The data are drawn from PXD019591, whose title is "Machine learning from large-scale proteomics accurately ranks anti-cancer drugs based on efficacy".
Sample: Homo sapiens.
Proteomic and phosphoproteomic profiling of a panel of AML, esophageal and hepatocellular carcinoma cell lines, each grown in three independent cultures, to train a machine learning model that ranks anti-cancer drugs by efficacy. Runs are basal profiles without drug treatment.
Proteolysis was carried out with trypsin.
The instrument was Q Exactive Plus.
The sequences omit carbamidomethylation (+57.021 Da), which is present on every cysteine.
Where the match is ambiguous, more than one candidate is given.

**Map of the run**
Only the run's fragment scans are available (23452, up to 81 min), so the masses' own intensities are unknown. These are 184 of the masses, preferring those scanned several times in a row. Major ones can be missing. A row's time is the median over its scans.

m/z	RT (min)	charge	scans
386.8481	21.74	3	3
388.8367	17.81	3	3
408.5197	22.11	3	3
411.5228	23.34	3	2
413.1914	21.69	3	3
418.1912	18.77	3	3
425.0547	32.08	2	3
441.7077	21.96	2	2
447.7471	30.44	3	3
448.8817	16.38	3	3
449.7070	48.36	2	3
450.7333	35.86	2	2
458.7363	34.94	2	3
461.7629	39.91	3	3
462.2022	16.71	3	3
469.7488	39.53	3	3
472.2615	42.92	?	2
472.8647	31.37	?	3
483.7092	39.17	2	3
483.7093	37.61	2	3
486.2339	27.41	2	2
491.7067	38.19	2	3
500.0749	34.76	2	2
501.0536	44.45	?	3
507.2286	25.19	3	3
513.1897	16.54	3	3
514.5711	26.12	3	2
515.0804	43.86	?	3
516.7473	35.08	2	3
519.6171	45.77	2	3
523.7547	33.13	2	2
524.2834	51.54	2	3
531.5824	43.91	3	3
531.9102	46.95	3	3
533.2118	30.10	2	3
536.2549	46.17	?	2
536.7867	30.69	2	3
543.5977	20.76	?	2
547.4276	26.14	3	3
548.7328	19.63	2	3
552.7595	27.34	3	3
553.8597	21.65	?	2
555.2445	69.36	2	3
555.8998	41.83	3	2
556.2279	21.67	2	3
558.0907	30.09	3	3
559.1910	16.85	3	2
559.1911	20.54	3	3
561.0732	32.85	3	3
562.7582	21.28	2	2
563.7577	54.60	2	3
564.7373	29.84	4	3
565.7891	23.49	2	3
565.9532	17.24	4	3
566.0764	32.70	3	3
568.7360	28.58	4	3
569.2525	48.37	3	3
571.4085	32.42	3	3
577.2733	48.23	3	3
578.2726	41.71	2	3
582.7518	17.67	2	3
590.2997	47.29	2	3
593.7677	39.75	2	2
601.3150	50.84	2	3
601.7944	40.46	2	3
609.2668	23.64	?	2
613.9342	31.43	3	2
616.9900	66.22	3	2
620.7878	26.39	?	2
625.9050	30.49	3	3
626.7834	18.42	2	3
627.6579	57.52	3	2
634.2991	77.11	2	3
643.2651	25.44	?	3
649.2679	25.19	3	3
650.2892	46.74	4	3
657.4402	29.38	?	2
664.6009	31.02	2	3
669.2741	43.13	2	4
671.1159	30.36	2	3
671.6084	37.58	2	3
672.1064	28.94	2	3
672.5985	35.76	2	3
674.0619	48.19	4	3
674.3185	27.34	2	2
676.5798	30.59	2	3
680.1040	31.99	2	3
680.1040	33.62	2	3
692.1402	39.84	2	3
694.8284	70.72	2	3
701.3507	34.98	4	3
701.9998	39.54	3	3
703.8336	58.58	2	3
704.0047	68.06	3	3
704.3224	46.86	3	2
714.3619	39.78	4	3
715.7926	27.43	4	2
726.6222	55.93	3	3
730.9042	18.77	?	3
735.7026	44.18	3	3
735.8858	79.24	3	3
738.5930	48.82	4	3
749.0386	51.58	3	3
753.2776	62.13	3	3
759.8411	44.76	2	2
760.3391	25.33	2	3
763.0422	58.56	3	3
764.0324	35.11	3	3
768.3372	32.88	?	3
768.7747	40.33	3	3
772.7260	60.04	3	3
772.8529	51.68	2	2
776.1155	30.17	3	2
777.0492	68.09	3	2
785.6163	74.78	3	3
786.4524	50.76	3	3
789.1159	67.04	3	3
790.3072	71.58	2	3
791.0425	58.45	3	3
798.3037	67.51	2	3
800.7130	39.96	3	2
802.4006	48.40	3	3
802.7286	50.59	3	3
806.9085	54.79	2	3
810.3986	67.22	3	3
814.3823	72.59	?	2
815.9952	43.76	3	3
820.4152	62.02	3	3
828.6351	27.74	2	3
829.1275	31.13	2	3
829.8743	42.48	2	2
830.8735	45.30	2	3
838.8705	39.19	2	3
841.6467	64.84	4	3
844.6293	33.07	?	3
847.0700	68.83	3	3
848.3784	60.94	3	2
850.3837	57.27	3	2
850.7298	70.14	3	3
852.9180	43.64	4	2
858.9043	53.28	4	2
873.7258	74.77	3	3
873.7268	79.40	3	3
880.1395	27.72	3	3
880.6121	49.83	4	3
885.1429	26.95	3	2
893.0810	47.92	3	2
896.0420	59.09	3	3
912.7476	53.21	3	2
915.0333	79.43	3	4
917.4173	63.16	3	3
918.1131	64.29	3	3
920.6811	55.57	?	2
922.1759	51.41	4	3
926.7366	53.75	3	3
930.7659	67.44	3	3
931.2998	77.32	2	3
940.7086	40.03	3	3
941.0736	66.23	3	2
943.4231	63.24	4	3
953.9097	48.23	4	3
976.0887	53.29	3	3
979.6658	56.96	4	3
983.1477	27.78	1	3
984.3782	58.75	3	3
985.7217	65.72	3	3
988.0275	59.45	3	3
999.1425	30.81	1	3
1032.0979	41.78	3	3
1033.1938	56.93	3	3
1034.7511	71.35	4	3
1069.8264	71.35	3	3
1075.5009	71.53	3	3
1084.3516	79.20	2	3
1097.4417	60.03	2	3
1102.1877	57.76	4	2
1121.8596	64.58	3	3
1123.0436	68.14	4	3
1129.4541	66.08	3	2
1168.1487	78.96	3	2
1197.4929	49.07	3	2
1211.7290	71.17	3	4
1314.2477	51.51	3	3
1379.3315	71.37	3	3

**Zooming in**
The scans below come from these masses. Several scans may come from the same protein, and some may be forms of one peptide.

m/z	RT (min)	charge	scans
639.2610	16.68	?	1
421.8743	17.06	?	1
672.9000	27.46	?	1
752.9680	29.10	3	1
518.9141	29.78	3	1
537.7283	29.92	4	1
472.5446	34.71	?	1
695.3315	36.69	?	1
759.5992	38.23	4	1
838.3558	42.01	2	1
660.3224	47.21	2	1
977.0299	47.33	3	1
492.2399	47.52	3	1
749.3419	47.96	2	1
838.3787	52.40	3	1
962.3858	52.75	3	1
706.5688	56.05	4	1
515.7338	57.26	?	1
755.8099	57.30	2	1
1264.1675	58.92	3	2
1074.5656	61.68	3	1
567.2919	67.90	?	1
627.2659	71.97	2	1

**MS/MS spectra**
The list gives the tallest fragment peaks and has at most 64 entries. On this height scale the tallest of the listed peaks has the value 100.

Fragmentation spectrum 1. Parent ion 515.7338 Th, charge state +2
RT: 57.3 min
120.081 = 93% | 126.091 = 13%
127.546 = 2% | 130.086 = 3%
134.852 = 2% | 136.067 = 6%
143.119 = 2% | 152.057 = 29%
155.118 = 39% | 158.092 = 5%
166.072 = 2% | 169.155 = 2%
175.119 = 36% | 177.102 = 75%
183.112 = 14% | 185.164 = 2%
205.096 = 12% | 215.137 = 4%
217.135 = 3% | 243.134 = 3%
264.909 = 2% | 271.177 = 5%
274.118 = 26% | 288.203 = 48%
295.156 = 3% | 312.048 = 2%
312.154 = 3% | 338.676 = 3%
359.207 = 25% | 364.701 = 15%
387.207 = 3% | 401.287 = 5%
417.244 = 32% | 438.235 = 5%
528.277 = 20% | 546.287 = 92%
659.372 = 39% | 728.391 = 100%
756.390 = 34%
Matched peaks: y1 +R (175.119) | y2 +L (288.203) | y3 +E (417.244) | y4 +E (546.287) | y5 +L (659.372) | b2 +GF (205.096) | y1-NH3 (158.092) | y2-NH3 (271.177) | y4-H2O (528.277) | y6-H3PO4 (728.391) | y6-H3PO4 2+ (364.701) | y7-H3PO4 2+ (438.235) | b3-H3PO4 (274.118) | b4-H3PO4 (387.207) | a2 (177.102) | LE-CO internal (215.137) | LE internal (243.134) | immonium F (120.081)
Potential peptides:
1) GFS[+79.9663]LEELR (confidence 99%)
Source protein: Large ribosomal subunit protein eL13 (RPL13, P26373)

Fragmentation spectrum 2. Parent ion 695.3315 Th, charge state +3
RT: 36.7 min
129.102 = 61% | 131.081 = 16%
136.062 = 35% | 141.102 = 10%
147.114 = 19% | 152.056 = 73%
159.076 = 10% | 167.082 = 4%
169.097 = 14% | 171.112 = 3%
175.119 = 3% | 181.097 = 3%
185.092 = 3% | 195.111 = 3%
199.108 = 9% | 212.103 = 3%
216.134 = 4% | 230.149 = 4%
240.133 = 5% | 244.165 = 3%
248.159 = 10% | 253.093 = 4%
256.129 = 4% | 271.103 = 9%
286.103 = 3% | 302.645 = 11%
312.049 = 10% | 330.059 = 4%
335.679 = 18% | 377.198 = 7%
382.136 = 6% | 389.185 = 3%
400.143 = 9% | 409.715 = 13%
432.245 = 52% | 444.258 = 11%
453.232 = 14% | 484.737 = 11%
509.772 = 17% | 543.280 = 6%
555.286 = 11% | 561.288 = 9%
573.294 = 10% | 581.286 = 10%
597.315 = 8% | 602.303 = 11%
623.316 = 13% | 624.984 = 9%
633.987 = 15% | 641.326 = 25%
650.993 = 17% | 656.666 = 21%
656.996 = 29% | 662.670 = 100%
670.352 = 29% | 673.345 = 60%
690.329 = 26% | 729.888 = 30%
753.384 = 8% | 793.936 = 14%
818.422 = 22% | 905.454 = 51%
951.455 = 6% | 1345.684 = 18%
Matched peaks: y1 +K (147.114) | y2 +T (248.159) | y4 +PS (432.245) | y5 +E (561.288) | y6 +E (690.329) | y7 +K (818.422) | y7 2+ (409.715) | y8 +S (905.454) | y8 2+ (453.232) | y9 2+ +L (509.772) | y12 +PTE (1345.684) | y12 2+ (673.345) | y13 2+ +L (729.888) | y14 2+ +K (793.936) | y1-H2O (129.102) | y2-H2O (230.149) | y5-H2O (543.280) | b3-H3PO4 (271.103) | b4-H3PO4 (400.143) | b6-H3PO4 (641.326) | b9-H3PO4 2+ (484.737) | p-H3PO4 3+ (662.670) | PS-H2O internal (167.082) | PT-CO internal (171.112) | PT-H2O internal (181.097) | PS internal (185.092) | PT internal (199.108) | SK internal (216.134)
Potential peptides:
1) NS[+79.9663]SEKLPTELSKEEPSTK (confidence 75%)
2) NSS[+79.9663]EKLPTELSKEEPSTK (confidence 20%)
The peaks do not settle the modification site.
Source protein: Coilin (COIL, P38432)

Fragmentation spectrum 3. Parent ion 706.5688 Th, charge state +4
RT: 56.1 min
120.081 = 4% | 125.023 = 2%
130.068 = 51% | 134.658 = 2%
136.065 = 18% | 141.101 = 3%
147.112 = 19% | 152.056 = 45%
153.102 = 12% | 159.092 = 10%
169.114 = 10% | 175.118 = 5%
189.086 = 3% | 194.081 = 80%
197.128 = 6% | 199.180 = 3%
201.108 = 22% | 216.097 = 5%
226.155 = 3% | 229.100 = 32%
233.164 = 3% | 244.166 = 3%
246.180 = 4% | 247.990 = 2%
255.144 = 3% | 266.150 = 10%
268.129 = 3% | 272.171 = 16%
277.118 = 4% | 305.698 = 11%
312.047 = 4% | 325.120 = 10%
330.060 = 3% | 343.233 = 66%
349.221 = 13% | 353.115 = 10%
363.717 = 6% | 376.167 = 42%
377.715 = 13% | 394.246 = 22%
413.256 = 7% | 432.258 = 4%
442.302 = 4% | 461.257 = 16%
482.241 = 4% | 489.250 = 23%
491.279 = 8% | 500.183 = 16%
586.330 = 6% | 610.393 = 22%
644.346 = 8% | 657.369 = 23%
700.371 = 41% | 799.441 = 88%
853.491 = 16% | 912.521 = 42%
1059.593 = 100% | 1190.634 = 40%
Matched peaks: y1 +K (147.112) | y2 +V (246.180) | y3 +P (343.233) | y4 +V (442.302) | y6 +PA (610.393) | y6 2+ (305.698) | y8 2+ +WS[+79.9663] (482.241) | b2 +KP (226.155) | b4 +PA (394.246) | b3-H2O 2+ (153.102) | b7-H3PO4 (657.369) | b8-H3PO4 2+ (377.715) | b9-H3PO4 (853.491) | b10-H3PO4 2+ (491.279) | PPA internal (266.150) | immonium W (159.092)
Potential peptides:
1) KPPAPPS[+79.9663]PVQSQS[+79.9663]PSTNWS[+79.9663]PAVPVK (confidence 45%)
2) KPPAPPS[+79.9663]PVQSQS[+79.9663]PST[+79.9663]NWSPAVPVK (confidence 10%)
3) KPPAPPS[+79.9663]PVQSQSPS[+79.9663]TNWS[+79.9663]PAVPVK (confidence 10%)
4) KPPAPPS[+79.9663]PVQS[+79.9663]QSPSTNWS[+79.9663]PAVPVK (confidence 10%)
The peaks do not settle the modification site.
Source protein: Serine/arginine repetitive matrix protein 1 (SRRM1, Q8IYB3), if the peptide is right

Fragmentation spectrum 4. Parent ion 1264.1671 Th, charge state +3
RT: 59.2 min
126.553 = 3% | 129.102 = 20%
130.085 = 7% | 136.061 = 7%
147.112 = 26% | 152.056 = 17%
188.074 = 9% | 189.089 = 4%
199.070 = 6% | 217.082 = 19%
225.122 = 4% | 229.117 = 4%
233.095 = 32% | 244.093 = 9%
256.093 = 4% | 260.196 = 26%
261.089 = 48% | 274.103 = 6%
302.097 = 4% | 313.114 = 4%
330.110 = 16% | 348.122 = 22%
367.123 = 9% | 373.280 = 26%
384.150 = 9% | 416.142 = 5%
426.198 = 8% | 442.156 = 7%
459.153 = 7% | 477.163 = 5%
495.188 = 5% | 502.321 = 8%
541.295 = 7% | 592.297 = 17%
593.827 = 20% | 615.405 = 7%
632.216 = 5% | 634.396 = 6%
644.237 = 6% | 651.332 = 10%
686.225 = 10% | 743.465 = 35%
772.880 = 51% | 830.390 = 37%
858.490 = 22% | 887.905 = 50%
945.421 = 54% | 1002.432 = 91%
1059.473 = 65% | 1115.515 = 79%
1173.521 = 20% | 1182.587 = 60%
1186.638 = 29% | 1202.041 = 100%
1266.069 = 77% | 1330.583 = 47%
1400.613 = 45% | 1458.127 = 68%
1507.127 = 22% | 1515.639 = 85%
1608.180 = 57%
Matched peaks: y1 +K (147.112) | y2 +I (260.196) | y3 +L (373.280) | y4 +E (502.321) | y5 +L (615.405) | y6 +Q (743.465) | y7 +D (858.490) | y10 +RGD (1186.638) | y10 2+ (593.827) | y11 2+ +D (651.332) | y13 2+ +NE (772.880) | y14 2+ +D (830.390) | y15 2+ +D (887.905) | y16 2+ +D (945.421) | y18 2+ +LD (1059.473) | y20 2+ +DL (1173.521) | y21 2+ +G (1202.041) | b2 +ME (261.089) | b3 +S (348.122) | b4 +E (477.163) | y1-H2O (129.102) | y1-NH3 (130.085) | b3-H2O (330.110) | b4-H2O (459.153) | b7-H2O (644.237) | a2 (233.095) | ES-H2O internal (199.070) | ES internal (217.082) | DL internal (229.117) | NE internal (244.093) | SEG-H2O internal (256.093) | SEG internal (274.103) | ADD internal (302.097) | GDDQ internal (416.142)
Potential peptides:
1) MESEGGADDS[+79.9663]AEEGDLLDDDDNEDRGDDQLELIK (confidence 98%)
Source protein: Heterogeneous nuclear ribonucleoproteins C1/C2 (HNRNPC, P07910)

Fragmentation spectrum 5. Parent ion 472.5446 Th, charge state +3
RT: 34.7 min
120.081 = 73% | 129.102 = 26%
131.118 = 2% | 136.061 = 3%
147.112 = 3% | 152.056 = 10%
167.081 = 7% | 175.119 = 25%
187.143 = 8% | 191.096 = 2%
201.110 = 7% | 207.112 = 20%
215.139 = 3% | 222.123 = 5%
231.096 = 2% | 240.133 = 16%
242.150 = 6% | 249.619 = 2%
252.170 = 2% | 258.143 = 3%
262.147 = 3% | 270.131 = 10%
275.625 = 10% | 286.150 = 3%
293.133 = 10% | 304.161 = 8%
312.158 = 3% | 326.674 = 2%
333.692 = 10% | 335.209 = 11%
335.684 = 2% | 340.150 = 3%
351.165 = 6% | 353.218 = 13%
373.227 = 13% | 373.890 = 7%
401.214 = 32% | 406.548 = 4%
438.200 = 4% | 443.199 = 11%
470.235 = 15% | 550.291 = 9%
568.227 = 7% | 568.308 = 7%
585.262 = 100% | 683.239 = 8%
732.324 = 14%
Matched peaks: y1 +R (175.119) | y2 +E (304.161) | y3 +P (401.214) | y3 2+ (201.110) | y5 +DS[+79.9663] (683.239) | b2 +EK (258.143) | y2-H2O (286.150) | y4-H3PO4 (470.235) | y5-H3PO4 (585.262) | y5-H3PO4 2+ (293.133) | y6-H3PO4 (732.324) | b2-H2O (240.133) | b3-H2O (353.218) | b5-H2O (568.308) | LQ internal (242.150) | immonium F (120.081)
Potential peptides:
1) EKLQSFDS[+79.9663]PER (confidence 99%)
Source protein: RNA-binding protein 6 (RBM6, P78332)

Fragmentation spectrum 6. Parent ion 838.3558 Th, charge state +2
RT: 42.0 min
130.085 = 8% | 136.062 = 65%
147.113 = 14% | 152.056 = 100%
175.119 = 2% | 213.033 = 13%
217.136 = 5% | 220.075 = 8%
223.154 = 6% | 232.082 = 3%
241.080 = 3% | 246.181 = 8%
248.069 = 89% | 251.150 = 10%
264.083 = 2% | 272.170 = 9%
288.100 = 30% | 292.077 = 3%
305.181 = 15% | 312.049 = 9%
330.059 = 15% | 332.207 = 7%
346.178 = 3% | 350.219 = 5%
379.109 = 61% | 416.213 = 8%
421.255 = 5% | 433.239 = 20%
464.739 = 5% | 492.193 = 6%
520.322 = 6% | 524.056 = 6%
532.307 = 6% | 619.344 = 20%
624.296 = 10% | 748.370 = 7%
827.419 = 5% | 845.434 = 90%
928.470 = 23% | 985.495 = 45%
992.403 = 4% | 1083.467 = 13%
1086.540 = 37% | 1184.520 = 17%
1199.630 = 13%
Matched peaks: y1 +K (147.113) | y3 +SA (305.181) | y4 +Q (433.239) | y5 +V (532.307) | y6 +S (619.344) | y8 +PE (845.434) | y10 +GT[+79.9663] (1083.467) | y11 +T (1184.520) | b2 +SC (248.069) | b3 +M (379.109) | b4 +L (492.193) | y1-NH3 (130.085) | y4-NH3 (416.213) | y8-H2O (827.419) | y9-H3PO4 (928.470) | y9-H3PO4 2+ (464.739) | y10-H3PO4 (985.495) | y11-H3PO4 (1086.540) | y12-H3PO4 (1199.630) | a2 (220.075) | CM-CO internal (264.083) | CM internal (292.077) | MLT internal (346.178)
Potential peptides:
1) SCMLTGT[+79.9663]PESVQSAK (confidence 99%)
Source protein: Far upstream element-binding protein 1 (FUBP1, Q96AE4)

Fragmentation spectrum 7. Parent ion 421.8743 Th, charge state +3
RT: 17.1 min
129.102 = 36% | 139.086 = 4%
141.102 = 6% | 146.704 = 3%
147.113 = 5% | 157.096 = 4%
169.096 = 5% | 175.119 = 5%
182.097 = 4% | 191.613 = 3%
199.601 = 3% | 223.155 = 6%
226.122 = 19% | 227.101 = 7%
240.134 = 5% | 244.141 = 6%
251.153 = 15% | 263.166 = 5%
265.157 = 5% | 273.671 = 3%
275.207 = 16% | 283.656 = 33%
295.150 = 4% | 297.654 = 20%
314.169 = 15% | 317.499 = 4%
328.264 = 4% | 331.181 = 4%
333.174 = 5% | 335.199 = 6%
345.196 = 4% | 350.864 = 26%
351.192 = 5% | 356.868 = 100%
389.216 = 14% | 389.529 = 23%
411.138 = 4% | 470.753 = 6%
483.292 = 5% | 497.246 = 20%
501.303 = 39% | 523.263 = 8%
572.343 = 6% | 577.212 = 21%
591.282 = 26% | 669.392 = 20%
Matched peaks: y1 +K (147.113) | y2 +K (275.207) | y4 +PE (501.303) | y4 2+ (251.153) | y5 +A (572.343) | y6 +P (669.392) | y6 2+ (335.199) | b2 +SR (244.141) | b3 +S[+79.9663] (411.138) | y1-H2O (129.102) | y4-H2O (483.292) | b5-H3PO4 (497.246) | b5-H2O (577.212) | b6-H3PO4 2+ (297.654) | b7-H3PO4 2+ (333.174) | p-H3PO4 3+ (389.216)
Potential peptides:
1) SRS[+79.9663]PSPAPEKK (confidence 90%)
2) S[+79.9663]RSPSPAPEKK (confidence 5%)
The peaks do not settle the modification site.
Source protein: Serine/arginine repetitive matrix protein 1 (SRRM1, Q8IYB3)

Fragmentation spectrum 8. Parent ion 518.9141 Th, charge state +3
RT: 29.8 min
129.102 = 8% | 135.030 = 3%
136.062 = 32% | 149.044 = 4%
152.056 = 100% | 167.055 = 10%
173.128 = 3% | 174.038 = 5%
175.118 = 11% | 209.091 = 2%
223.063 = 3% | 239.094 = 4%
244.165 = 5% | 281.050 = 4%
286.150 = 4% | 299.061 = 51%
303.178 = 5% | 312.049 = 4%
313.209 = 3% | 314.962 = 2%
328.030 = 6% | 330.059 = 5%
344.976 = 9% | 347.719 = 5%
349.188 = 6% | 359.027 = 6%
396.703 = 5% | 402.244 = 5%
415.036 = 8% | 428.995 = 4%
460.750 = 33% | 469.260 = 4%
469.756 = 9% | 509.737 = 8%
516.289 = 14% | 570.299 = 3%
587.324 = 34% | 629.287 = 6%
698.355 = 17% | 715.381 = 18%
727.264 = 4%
Matched peaks: y1 +R (175.118) | y2 +Q (303.178) | y3 +V (402.244) | y4 +N (516.289) | y5 +A (587.324) | y6 +Q (715.381) | b6 (727.264) | y2-NH3 (286.150) | y5-NH3 (570.299) | y6-NH3 (698.355) | b6-H3PO4 (629.287)
Potential peptides:
1) NKS[+79.9663]TESLQANVQR (confidence 35%)
2) NKSTES[+79.9663]LQANVQR (confidence 30%)
3) NKST[+79.9663]ESLQANVQR (confidence 30%)
The peaks do not settle the modification site.
Source protein: Large ribosomal subunit protein eL13 (RPL13, P26373)

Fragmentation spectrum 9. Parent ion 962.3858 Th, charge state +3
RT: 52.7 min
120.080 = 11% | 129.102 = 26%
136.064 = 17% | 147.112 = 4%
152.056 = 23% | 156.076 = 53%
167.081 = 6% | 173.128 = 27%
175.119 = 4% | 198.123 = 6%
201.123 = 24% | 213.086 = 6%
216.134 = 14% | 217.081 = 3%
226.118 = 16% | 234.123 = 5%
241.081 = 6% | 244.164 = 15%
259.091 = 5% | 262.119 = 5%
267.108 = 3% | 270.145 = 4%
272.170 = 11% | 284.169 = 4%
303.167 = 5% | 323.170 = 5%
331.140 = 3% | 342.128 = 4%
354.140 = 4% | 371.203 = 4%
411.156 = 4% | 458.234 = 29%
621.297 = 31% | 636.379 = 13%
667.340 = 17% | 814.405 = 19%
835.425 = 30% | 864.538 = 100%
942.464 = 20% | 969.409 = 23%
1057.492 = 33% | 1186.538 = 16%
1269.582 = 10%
Matched peaks: y1 +H (156.076) | y2 +K (284.169) | y3 +S (371.203) | y4 +S (458.234) | y5 +Y (621.297) | y7 +TL (835.425) | b2 +SL (201.123) | b6 (667.340) | b7 +F (814.405) | b8 +Q (942.464) | b9 +D (1057.492) | b10 +E (1186.538) | b11-H3PO4 (1269.582) | a2 (173.128) | SK-H2O internal (198.123) | SK internal (216.134) | EE-H2O internal (241.081) | EE internal (259.091) | HE internal (267.108) | SSK internal (303.167) | SHE internal (354.140) | immonium F (120.080)
Potential peptides:
1) SLLSHEFQDET[+79.9663]DT[+79.9663]EEETLYSSKH (confidence 85%)
2) SLLSHEFQDET[+79.9663]DTEEET[+79.9663]LYSSKH (confidence 5%)
3) SLLSHEFQDETDT[+79.9663]EEET[+79.9663]LYSSKH (confidence 5%)
The peaks do not settle the modification site.
Source protein: Carboxypeptidase D (CPD, O75976)

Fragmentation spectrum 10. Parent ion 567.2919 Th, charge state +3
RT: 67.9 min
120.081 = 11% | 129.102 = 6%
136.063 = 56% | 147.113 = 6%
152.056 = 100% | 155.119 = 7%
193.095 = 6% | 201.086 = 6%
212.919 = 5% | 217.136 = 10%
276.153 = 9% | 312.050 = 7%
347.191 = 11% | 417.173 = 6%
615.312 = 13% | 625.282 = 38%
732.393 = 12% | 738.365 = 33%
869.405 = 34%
Matched peaks: y1 +K (147.113) | y2 +E (276.153) | y3 +A (347.191) | y5 +YD (625.282) | y6 +I (738.365) | y7 +M (869.405) | b7 (732.393) | y1-H2O (129.102) | b6-H2O (615.312) | AE internal (201.086) | immonium F (120.081)
Potential peptides:
1) FGVVTEVVMIYDAEK (confidence 99%)
Source protein: DAZ-associated protein 1 (DAZAP1, Q96EP5)

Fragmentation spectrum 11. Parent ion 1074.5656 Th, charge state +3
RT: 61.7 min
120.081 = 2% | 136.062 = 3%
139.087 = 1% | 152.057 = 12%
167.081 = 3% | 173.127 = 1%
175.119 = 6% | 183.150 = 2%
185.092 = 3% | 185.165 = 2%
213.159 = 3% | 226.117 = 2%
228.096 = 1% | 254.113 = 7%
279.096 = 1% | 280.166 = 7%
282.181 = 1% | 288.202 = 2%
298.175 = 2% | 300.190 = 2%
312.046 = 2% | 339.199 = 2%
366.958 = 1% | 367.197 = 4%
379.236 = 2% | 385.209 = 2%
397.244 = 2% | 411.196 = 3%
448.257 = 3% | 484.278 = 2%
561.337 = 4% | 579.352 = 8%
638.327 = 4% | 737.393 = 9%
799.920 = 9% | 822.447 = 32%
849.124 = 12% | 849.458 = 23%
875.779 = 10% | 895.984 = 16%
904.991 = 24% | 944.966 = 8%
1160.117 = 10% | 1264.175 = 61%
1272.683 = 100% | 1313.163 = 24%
Matched peaks: y1 +R (175.119) | y2 +L (288.202) | y7 (822.447) | y18 2+ (944.966) | y28 2+ (1313.163) | b2 +VL (213.159) | b3 +S (300.190) | b4 +P (397.244) | b5 +S (484.278) | y18-H3PO4 2+ (895.984) | y28-H3PO4 2+ (1264.175) | b3-H2O (282.181) | b4-H2O (379.236) | b6-H2O (579.352) | a2 (185.165) | PGA internal (226.117) | LSP-H2O internal (280.166) | LSP internal (298.175) | LPGA internal (339.199) | LSPS internal (385.209) | PGAGGA internal (411.196)
Potential peptides:
1) VLSPSLPGAGGAGGLVPLPGAPGGRPS[+79.9663]PPNPELR (confidence 90%)
Source protein: Isoform C of T-box transcription factor TBX1 (TBX1, O43435-3)

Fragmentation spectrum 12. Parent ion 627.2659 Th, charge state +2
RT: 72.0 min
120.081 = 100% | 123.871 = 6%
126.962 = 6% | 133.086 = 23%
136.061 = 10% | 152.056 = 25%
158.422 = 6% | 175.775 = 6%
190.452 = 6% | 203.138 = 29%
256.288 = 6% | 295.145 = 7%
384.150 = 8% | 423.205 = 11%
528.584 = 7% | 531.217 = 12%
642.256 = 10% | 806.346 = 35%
Matched peaks: y2 +LA (203.138) | b2 +FF (295.145) | b3 +Q (423.205) | b7-H3PO4 (806.346) | immonium F (120.081)
Potential peptides:
1) FFQGS[+79.9663]QEFLA (confidence 75%)
Source protein: Zinc finger CCCH-type antiviral protein 1 (ZC3HAV1, Q7Z2W4), if the peptide is right

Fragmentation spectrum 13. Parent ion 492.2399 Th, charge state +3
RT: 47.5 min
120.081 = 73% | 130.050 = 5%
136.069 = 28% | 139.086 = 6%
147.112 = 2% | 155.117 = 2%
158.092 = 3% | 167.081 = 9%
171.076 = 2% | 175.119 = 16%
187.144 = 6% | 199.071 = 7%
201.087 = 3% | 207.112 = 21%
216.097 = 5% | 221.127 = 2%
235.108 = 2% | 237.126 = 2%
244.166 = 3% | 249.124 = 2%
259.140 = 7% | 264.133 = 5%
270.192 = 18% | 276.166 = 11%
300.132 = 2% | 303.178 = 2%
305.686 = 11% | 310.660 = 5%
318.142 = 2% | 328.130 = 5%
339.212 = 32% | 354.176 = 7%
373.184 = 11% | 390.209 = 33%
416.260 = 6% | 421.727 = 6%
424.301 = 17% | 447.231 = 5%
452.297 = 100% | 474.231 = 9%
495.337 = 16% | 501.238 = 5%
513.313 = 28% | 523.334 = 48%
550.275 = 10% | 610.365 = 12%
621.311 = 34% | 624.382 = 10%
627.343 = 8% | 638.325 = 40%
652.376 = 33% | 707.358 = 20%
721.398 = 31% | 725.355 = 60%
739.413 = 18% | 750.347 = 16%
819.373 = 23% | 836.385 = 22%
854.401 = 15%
Matched peaks: y1 +R (175.119) | y2 +T (276.166) | y3 +N (390.209) | y5 +FT (638.325) | y6 +S (725.355) | y7 +E (854.401) | b2 +RL (270.192) | b4 +S[+79.9663]L (550.275) | b5 +A (621.311) | b6 +E (750.347) | y1-NH3 (158.092) | y2-NH3 (259.140) | y3-NH3 (373.184) | y4-NH3 (474.231) | y4-H2O 2+ (237.126) | y5-H2O 2+ (310.660) | y6-H2O 2+ (354.176) | y7-H2O (836.385) | b3-H3PO4 (339.212) | b4-H3PO4 (452.297) | b5-H3PO4 (523.334) | b6-H3PO4 (652.376) | b7-H3PO4 (739.413) | b7-H2O (819.373) | AE internal (201.087) | SF-CO internal (207.112) | TN internal (216.097) | FT-CO internal (221.127) | SF internal (235.108) | FT internal (249.124) | immonium F (120.081)
Potential peptides:
1) RLS[+79.9663]LAESFTNTR (confidence 99%)
Source protein: Trafficking kinesin-binding protein 1 (TRAK1, Q9UPV9)

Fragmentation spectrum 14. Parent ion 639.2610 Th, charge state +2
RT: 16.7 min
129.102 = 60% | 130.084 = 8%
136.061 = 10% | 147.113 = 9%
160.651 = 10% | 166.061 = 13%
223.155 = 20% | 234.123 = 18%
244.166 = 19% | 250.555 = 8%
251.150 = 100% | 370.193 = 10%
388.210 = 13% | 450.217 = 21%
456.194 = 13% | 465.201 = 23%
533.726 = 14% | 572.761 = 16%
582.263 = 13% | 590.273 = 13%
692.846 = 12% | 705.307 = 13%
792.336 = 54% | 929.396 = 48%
Matched peaks: y1 +K (147.113) | y4 +TSD (450.217) | b2 +LH (251.150) | b3 +H (388.210) | y1-H2O (129.102) | y1-NH3 (130.084) | y7-H3PO4 (705.307) | y8-H3PO4 (792.336) | y9-H3PO4 (929.396) | y9-H3PO4 2+ (465.201) | y10-H3PO4 2+ (533.726) | b3-H2O (370.193) | a2 (223.155) | p-H3PO4 2+ (590.273)
Potential peptides:
1) LHHSAS[+79.9663]DTSDK (confidence 75%)
2) LHHS[+79.9663]ASDTSDK (confidence 15%)
The peaks do not settle the modification site.
Source protein: Rho GTPase-activating protein 15 (ARHGAP15, Q53QZ3)

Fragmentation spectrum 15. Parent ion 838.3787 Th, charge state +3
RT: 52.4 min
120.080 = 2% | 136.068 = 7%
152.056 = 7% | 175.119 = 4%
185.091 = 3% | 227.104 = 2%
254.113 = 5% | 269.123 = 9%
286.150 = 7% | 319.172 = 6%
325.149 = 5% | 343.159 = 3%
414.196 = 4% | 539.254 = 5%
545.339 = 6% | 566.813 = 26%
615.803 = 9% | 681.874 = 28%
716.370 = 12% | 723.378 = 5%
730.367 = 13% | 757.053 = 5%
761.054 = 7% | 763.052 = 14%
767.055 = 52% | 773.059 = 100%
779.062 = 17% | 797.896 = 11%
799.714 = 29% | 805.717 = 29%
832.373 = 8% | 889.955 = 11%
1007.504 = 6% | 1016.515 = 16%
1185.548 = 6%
Matched peaks: y1 +R (175.119) | y3 +GS (319.172) | y5 +LL (545.339) | y10 2+ (615.803) | b2 +ER (286.150) | y10-H3PO4 2+ (566.813) | y13-H3PO4 2+ (716.370) | y14-H3PO4 2+ (797.896) | y16-H3PO4 2+ (889.955) | b2-NH3 (269.123) | b5-H3PO4 (539.254) | b7-H3PO4 (723.378) | b11-H3PO4 (1185.548) | p-H3PO4 3+ (805.717) | p-H2O 3+ (832.373) | immonium F (120.080)
Potential peptides:
1) ERPSS[+79.9663]AIYPSDSFRQS[+79.9663]LLGSR (confidence 35%)
2) ERPSS[+79.9663]AIYPSDS[+79.9663]FRQSLLGSR (confidence 25%)
3) ERPS[+79.9663]SAIYPSDSFRQS[+79.9663]LLGSR (confidence 15%)
4) ERPS[+79.9663]SAIYPSDS[+79.9663]FRQSLLGSR (confidence 10%)
The peaks do not settle the modification site.
Source protein: Rho guanine nucleotide exchange factor 2 (ARHGEF2, Q92974)

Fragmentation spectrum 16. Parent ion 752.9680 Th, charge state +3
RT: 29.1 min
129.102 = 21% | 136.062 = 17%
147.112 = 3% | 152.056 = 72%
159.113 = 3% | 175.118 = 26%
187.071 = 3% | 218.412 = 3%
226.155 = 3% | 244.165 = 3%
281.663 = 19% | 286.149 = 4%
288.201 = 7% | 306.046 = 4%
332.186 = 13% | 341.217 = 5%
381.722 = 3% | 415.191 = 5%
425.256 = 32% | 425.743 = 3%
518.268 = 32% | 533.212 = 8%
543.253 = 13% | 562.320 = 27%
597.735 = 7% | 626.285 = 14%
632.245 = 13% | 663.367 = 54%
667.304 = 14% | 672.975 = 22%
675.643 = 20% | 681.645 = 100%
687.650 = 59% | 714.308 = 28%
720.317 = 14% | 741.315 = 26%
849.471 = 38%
Matched peaks: y1 +R (175.118) | y2 +I (288.201) | y3 +H (425.256) | y4 +H (562.320) | y4 2+ (281.663) | y5 +T (663.367) | y5 2+ (332.186) | y6 2+ +V (381.722) | y7 +S (849.471) | y9 2+ +GE (518.268) | b2 +RE (286.149) | b3 +E (415.191) | b4 +Q (543.253) | b5-H3PO4 (626.285) | b6-H3PO4 (741.315) | GE internal (187.071)
Potential peptides:
1) REEQT[+79.9663]DTS[+79.9663]DGESVTHHIR (confidence 65%)
2) REEQT[+79.9663]DT[+79.9663]SDGESVTHHIR (confidence 30%)
The peaks do not settle the modification site.
Source protein: Guanine nucleotide-binding protein-like 1 (GNL1, P36915)

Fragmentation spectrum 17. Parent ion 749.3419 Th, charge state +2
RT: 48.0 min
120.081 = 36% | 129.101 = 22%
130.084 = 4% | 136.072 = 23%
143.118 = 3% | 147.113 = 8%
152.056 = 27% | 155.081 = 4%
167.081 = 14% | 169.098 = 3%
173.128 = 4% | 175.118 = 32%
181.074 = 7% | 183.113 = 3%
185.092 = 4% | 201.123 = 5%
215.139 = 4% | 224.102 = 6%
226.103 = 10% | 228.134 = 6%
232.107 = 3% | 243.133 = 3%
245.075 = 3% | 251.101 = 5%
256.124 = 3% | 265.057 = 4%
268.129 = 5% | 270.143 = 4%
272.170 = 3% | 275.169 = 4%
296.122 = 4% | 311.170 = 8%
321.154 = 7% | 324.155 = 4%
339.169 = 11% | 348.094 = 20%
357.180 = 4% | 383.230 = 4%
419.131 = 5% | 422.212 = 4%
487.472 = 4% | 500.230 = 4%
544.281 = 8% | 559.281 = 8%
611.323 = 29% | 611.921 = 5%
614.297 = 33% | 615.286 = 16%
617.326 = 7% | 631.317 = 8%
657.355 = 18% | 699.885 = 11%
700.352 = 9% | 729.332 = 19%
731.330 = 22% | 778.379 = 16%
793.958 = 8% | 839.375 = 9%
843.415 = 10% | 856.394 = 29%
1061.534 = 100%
Matched peaks: y1 +R (175.118) | y5 (544.281) | y6 +S (631.317) | y7 +F (778.379) | y10 +PSV (1061.534) | b2 +S[+79.9663]P (265.057) | b2-H3PO4 (167.081) | b3-H3PO4 (268.129) | b3-H2O (348.094) | b4-H3PO4 (339.169) | b4-H2O (419.131) | p-H3PO4 2+ (700.352) | AP internal (169.098) | PS internal (185.092) | PTA internal (270.143) | immonium F (120.081)
Potential peptides:
1) S[+79.9663]PTAPSVFSPTGNR (confidence 98%)
Source protein: Negative elongation factor A (NELFA, Q9H3P2)

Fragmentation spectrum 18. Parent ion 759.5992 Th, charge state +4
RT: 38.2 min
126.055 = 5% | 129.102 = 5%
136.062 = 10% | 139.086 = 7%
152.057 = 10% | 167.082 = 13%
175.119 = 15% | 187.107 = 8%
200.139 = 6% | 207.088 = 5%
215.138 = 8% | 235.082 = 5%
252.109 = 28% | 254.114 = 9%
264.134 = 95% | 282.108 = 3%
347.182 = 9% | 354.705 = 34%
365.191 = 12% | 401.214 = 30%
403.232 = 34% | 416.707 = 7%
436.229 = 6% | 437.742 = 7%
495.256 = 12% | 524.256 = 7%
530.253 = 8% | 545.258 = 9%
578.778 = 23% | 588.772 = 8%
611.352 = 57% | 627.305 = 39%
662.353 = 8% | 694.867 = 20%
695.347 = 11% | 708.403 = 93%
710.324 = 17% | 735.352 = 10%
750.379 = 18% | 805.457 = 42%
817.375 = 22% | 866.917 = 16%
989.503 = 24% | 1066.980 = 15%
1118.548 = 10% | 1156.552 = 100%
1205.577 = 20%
Matched peaks: y1 +R (175.119) | y3 +PE (401.214) | y5 +PL (611.352) | y6 +P (708.403) | y6 2+ (354.705) | y7 +P (805.457) | y7 2+ (403.232) | b2 +HN (252.109) | b3 +I (365.191) | b4 +A (436.229) | b7 +GTT (695.347) | b8 2+ +H (416.707) | b11 2+ +SGA (524.256) | b12 2+ +E (588.772) | b16 2+ (817.375) | b16 3+ (545.258) | b17 2+ +V (866.917) | y8-H3PO4 2+ (437.742) | y9-H3PO4 (989.503) | y9-H3PO4 2+ (495.256) | y10-H3PO4 (1118.548) | y11-H3PO4 (1205.577) | b2-NH3 (235.082) | b3-H2O (347.182) | b21-H3PO4 2+ (1066.980) | VS internal (187.107)
Potential peptides:
1) HNIAGTTHSGAEKDVDVSEDS[+79.9663]PPPLPER (confidence 99%)
Source protein: Tyrosine-protein phosphatase non-receptor type 12 (PTPN12, Q05209)

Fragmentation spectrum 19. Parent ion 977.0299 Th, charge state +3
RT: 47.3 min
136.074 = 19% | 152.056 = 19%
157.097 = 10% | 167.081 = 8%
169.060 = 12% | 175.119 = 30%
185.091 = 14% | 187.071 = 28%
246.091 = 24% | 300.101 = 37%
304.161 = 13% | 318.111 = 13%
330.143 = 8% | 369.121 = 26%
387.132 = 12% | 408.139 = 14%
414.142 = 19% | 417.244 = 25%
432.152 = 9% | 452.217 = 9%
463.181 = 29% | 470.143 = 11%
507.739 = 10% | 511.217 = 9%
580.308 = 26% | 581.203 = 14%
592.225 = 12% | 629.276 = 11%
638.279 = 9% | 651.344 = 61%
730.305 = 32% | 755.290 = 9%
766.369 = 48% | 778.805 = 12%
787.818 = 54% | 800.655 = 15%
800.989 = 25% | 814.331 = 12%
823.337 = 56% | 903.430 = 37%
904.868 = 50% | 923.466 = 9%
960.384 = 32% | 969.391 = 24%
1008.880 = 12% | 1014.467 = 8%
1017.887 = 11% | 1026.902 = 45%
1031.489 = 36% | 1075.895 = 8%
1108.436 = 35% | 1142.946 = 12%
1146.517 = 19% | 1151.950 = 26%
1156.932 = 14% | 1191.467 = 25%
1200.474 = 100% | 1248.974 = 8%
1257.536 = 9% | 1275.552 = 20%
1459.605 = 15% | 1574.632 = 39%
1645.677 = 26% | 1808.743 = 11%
Matched peaks: y1 +R (175.119) | y2 +E (304.161) | y3 +L (417.244) | y4 +Y (580.308) | y5 +A (651.344) | y6 +D (766.369) | y7 +H (903.430) | y7 2+ (452.217) | y8 +Q (1031.489) | y9 +D (1146.517) | y10 +E (1275.552) | y10 2+ (638.279) | y17 2+ (1075.895) | b2 +EG (187.071) | b3 +M (318.111) | b4 +N (432.152) | y8-NH3 (1014.467) | y8-NH3 2+ (507.739) | y10-H2O (1257.536) | y10-H2O 2+ (629.276) | y12-H3PO4 (1459.605) | y12-H3PO4 2+ (730.305) | y13-H3PO4 (1574.632) | y13-H3PO4 2+ (787.818) | y14-H3PO4 (1645.677) | y14-H3PO4 2+ (823.337) | y15-H3PO4 (1808.743) | y15-H3PO4 2+ (904.868) | y16-H3PO4 2+ (969.391) | y17-H3PO4 2+ (1026.902) | y18-H3PO4 2+ (1108.436) | y19-H3PO4 2+ (1151.950) | y20-H3PO4 2+ (1200.474) | b2-H2O (169.060) | b3-H2O (300.101) | b4-H2O (414.142) | PS-CO internal (157.097) | PS-H2O internal (167.081) | PS internal (185.091) | MN internal (246.091) | YDE internal (408.139) | PSYD internal (463.181) | PSYDE internal (592.225) | PSYDEY internal (755.290) | immonium Y (136.074)
Potential peptides:
1) EGMNPSYDEYADS[+79.9663]DEDQHDAYLER (confidence 99%)
Source protein: FACT complex subunit SSRP1 (SSRP1, Q08945)

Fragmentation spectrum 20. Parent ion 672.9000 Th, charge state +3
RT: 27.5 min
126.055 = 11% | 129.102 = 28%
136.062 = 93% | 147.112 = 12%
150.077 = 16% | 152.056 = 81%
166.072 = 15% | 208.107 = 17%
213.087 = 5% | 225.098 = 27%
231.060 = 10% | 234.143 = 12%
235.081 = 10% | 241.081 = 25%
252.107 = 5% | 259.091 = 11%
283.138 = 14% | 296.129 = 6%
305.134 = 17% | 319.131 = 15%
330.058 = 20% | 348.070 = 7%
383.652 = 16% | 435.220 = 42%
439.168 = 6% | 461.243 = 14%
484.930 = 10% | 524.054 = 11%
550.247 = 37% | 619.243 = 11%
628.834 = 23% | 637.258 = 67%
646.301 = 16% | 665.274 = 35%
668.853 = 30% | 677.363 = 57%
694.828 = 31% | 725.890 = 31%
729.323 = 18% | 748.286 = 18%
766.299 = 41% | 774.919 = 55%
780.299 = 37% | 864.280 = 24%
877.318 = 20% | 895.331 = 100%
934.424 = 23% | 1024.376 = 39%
Matched peaks: y1 +K (147.112) | y2 +S (234.143) | y5 +GGS (435.220) | y6 +D (550.247) | y7 +D (665.274) | y8 +D (780.299) | y9 +D (895.331) | y10 +E (1024.376) | b2 +HS (225.098) | b7 (864.280) | y1-H2O (129.102) | y9-H2O (877.318) | y9-H2O 2+ (439.168) | b6-H3PO4 (637.258) | b6-H3PO4 2+ (319.131) | b7-H3PO4 (766.299) | b7-H3PO4 2+ (383.652) | DD internal (231.060) | EE-H2O internal (241.081) | EE internal (259.091)
Potential peptides:
1) HSLDS[+79.9663]DEEEDDDDGGSSK (confidence 95%)
2) HS[+79.9663]LDSDEEEDDDDGGSSK (confidence 5%)
The peaks do not settle the modification site.
Source protein: CD2 antigen cytoplasmic tail-binding protein 2 (CD2BP2, O95400)

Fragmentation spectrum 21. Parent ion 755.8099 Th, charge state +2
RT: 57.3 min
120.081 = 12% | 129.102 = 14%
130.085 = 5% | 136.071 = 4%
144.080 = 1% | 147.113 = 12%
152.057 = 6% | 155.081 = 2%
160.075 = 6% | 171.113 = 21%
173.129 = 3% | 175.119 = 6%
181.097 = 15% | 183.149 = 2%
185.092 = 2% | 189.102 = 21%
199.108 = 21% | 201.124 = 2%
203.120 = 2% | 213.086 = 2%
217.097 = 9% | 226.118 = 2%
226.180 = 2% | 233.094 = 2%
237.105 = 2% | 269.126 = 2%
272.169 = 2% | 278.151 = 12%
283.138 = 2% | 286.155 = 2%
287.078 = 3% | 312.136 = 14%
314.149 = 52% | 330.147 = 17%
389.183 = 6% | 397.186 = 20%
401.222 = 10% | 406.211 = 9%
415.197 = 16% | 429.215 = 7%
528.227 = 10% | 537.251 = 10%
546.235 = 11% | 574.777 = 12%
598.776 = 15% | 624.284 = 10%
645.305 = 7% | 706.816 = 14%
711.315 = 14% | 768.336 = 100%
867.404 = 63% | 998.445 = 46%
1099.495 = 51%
Matched peaks: y1 +K (147.113) | y2 +M (278.151) | y3 +Q (406.211) | y4 +M (537.251) | y5 +S (624.284) | y6 +S (711.315) | y7 +G (768.336) | y8 +V (867.404) | y9 +M (998.445) | y10 +T (1099.495) | y11 2+ +P (598.776) | y1-H2O (129.102) | y1-NH3 (130.085) | y3-NH3 (389.183) | b2-H3PO4 (217.097) | b3-H3PO4 (314.149) | b4-H3PO4 (415.197) | b5-H3PO4 (546.235) | b6-H3PO4 (645.305) | a2 (287.078) | p-H3PO4 2+ (706.816) | PT-CO internal (171.113) | PT-H2O internal (181.097) | PT internal (199.108) | TM internal (233.094) | PTM-H2O internal (312.136) | PTM internal (330.147) | PTMV internal (429.215) | immonium F (120.081)
Potential peptides:
1) S[+79.9663]FPTMVGSSMQMK (confidence 99%)
Source protein: Trafficking kinesin-binding protein 1 (TRAK1, Q9UPV9)

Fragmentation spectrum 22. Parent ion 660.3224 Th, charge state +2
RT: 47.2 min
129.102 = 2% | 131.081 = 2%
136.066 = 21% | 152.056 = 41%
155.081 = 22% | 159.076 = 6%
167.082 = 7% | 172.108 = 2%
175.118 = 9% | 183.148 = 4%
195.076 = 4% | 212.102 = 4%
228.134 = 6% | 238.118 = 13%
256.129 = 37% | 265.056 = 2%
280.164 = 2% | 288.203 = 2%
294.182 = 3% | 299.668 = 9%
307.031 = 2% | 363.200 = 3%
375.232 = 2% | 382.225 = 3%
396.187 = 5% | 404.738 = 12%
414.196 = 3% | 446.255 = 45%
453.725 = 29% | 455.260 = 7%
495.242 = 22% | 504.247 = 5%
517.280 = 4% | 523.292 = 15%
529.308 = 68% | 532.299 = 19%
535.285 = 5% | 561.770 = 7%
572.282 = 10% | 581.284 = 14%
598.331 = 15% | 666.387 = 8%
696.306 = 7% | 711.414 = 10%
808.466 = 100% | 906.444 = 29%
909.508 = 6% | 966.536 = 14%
Matched peaks: y1 +R (175.118) | y2 +L (288.203) | y3 +S (375.232) | y5 +PG (529.308) | y6 +S[+79.9663] (696.306) | y8 +PL (906.444) | y8 2+ (453.725) | y9 2+ +T (504.247) | y11 2+ +PG (581.284) | b2 +AS (159.076) | b3 +P (256.129) | b5 +GT (414.196) | y6-H3PO4 (598.331) | y6-H3PO4 2+ (299.668) | y7-H3PO4 (711.414) | y8-H3PO4 (808.466) | y8-H3PO4 2+ (404.738) | y9-H3PO4 (909.508) | y9-H3PO4 2+ (455.260) | y9-H2O 2+ (495.242) | y10-H3PO4 (966.536) | y11-H3PO4 2+ (532.299) | y11-H2O 2+ (572.282) | b3-H2O (238.118) | b5-H2O (396.187) | a2 (131.081) | a3 (228.134) | PG internal (155.081) | S[+79.9663]P internal (265.056)
Potential peptides:
1) ASPGTPLS[+79.9663]PGSLR (confidence 99%)
Source protein: Solute carrier organic anion transporter family member 4A1 (SLCO4A1, Q96BD0)

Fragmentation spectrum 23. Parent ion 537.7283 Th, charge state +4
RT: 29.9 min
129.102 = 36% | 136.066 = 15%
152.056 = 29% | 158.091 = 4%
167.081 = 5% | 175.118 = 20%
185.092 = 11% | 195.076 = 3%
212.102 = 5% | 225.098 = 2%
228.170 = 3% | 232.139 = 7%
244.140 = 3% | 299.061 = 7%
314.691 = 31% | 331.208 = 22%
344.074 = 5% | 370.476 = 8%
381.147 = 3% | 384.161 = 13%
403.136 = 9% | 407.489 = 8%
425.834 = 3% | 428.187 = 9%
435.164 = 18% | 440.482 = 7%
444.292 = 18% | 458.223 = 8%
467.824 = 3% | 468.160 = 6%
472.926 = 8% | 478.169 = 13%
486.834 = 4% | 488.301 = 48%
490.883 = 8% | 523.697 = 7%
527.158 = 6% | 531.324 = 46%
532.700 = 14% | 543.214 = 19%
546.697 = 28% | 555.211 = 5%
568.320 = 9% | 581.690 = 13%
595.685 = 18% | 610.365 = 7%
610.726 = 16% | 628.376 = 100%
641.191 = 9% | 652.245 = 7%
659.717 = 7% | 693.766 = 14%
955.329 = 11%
Matched peaks: y1 +R (175.118) | y3 +GV (331.208) | y4 +L (444.292) | y5 +S (531.324) | y6 +P (628.376) | y6 2+ (314.691) | b2 +RS (244.140) | b5 +S[+79.9663]DD (641.191) | b8 2+ +CHD (527.158) | b9 2+ +H (595.685) | b10 2+ +Q (659.717) | y1-NH3 (158.091) | y6-H2O (610.365) | b4-H3PO4 (428.187) | b5-H3PO4 (543.214) | b8-H3PO4 (955.329) | b8-H3PO4 2+ (478.169) | b9-H3PO4 2+ (546.697) | b10-H3PO4 2+ (610.726) | PS-H2O internal (167.081) | PS internal (185.092)
Potential peptides:
1) RSS[+79.9663]DDCHDHQTTPSLGVR (confidence 85%)
2) RS[+79.9663]SDDCHDHQTTPSLGVR (confidence 10%)
The peaks do not settle the modification site.
Source protein: Protein FAM135A (FAM135A, Q9P2D6)

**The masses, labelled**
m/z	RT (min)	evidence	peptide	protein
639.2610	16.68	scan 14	LHHSAS[+79.9663]DTSDK (site uncertain)	ARHGAP15
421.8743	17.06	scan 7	SRS[+79.9663]PSPAPEKK (site uncertain)	SRRM1
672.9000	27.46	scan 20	HSLDS[+79.9663]DEEEDDDDGGSSK (site uncertain)	CD2BP2
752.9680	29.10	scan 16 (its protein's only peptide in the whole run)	REEQT[+79.9663]DTS[+79.9663]DGESVTHHIR (site uncertain)	GNL1 (rests on one peptide)
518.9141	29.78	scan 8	NKS[+79.9663]TESLQANVQR (site uncertain)	RPL13
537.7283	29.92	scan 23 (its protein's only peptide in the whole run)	RSS[+79.9663]DDCHDHQTTPSLGVR (site uncertain)	FAM135A (rests on one peptide)
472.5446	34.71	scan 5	EKLQSFDS[+79.9663]PER	RBM6
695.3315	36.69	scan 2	NS[+79.9663]SEKLPTELSKEEPSTK (site uncertain)	COIL
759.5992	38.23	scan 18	HNIAGTTHSGAEKDVDVSEDS[+79.9663]PPPLPER	PTPN12
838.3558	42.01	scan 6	SCMLTGT[+79.9663]PESVQSAK	FUBP1
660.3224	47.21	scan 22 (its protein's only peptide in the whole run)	ASPGTPLS[+79.9663]PGSLR	SLCO4A1 (rests on one peptide)
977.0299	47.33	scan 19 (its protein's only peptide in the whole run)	EGMNPSYDEYADS[+79.9663]DEDQHDAYLER	SSRP1 (rests on one peptide)
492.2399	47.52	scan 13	RLS[+79.9663]LAESFTNTR	TRAK1
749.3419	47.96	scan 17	S[+79.9663]PTAPSVFSPTGNR	NELFA
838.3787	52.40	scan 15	ERPSS[+79.9663]AIYPSDSFRQS[+79.9663]LLGSR (site uncertain)	ARHGEF2
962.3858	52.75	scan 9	SLLSHEFQDET[+79.9663]DT[+79.9663]EEETLYSSKH (site uncertain)	CPD
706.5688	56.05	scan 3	KPPAPPS[+79.9663]PVQSQS[+79.9663]PSTNWS[+79.9663]PAVPVK (only a guess)	SRRM1, if the peptide is right
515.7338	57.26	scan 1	GFS[+79.9663]LEELR	RPL13
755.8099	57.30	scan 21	S[+79.9663]FPTMVGSSMQMK	TRAK1
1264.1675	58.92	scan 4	MESEGGADDS[+79.9663]AEEGDLLDDDDNEDRGDDQLELIK	HNRNPC
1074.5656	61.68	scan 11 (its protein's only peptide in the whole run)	VLSPSLPGAGGAGGLVPLPGAPGGRPS[+79.9663]PPNPELR	TBX1 (rests on one peptide)
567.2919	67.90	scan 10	FGVVTEVVMIYDAEK	DAZAP1
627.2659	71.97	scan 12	FFQGS[+79.9663]QEFLA (uncertain)	ZC3HAV1, if the peptide is right

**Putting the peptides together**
- Scans 1 and 8: 2 peptides of Large ribosomal subunit protein eL13 (RPL13, P26373). These scans cover residues 75-82 and 104-116 of its 211 residues.
- Scans 13 and 21: 2 peptides of Trafficking kinesin-binding protein 1 (TRAK1, Q9UPV9). These scans cover residues 717-728 and 919-931 of its 953 residues.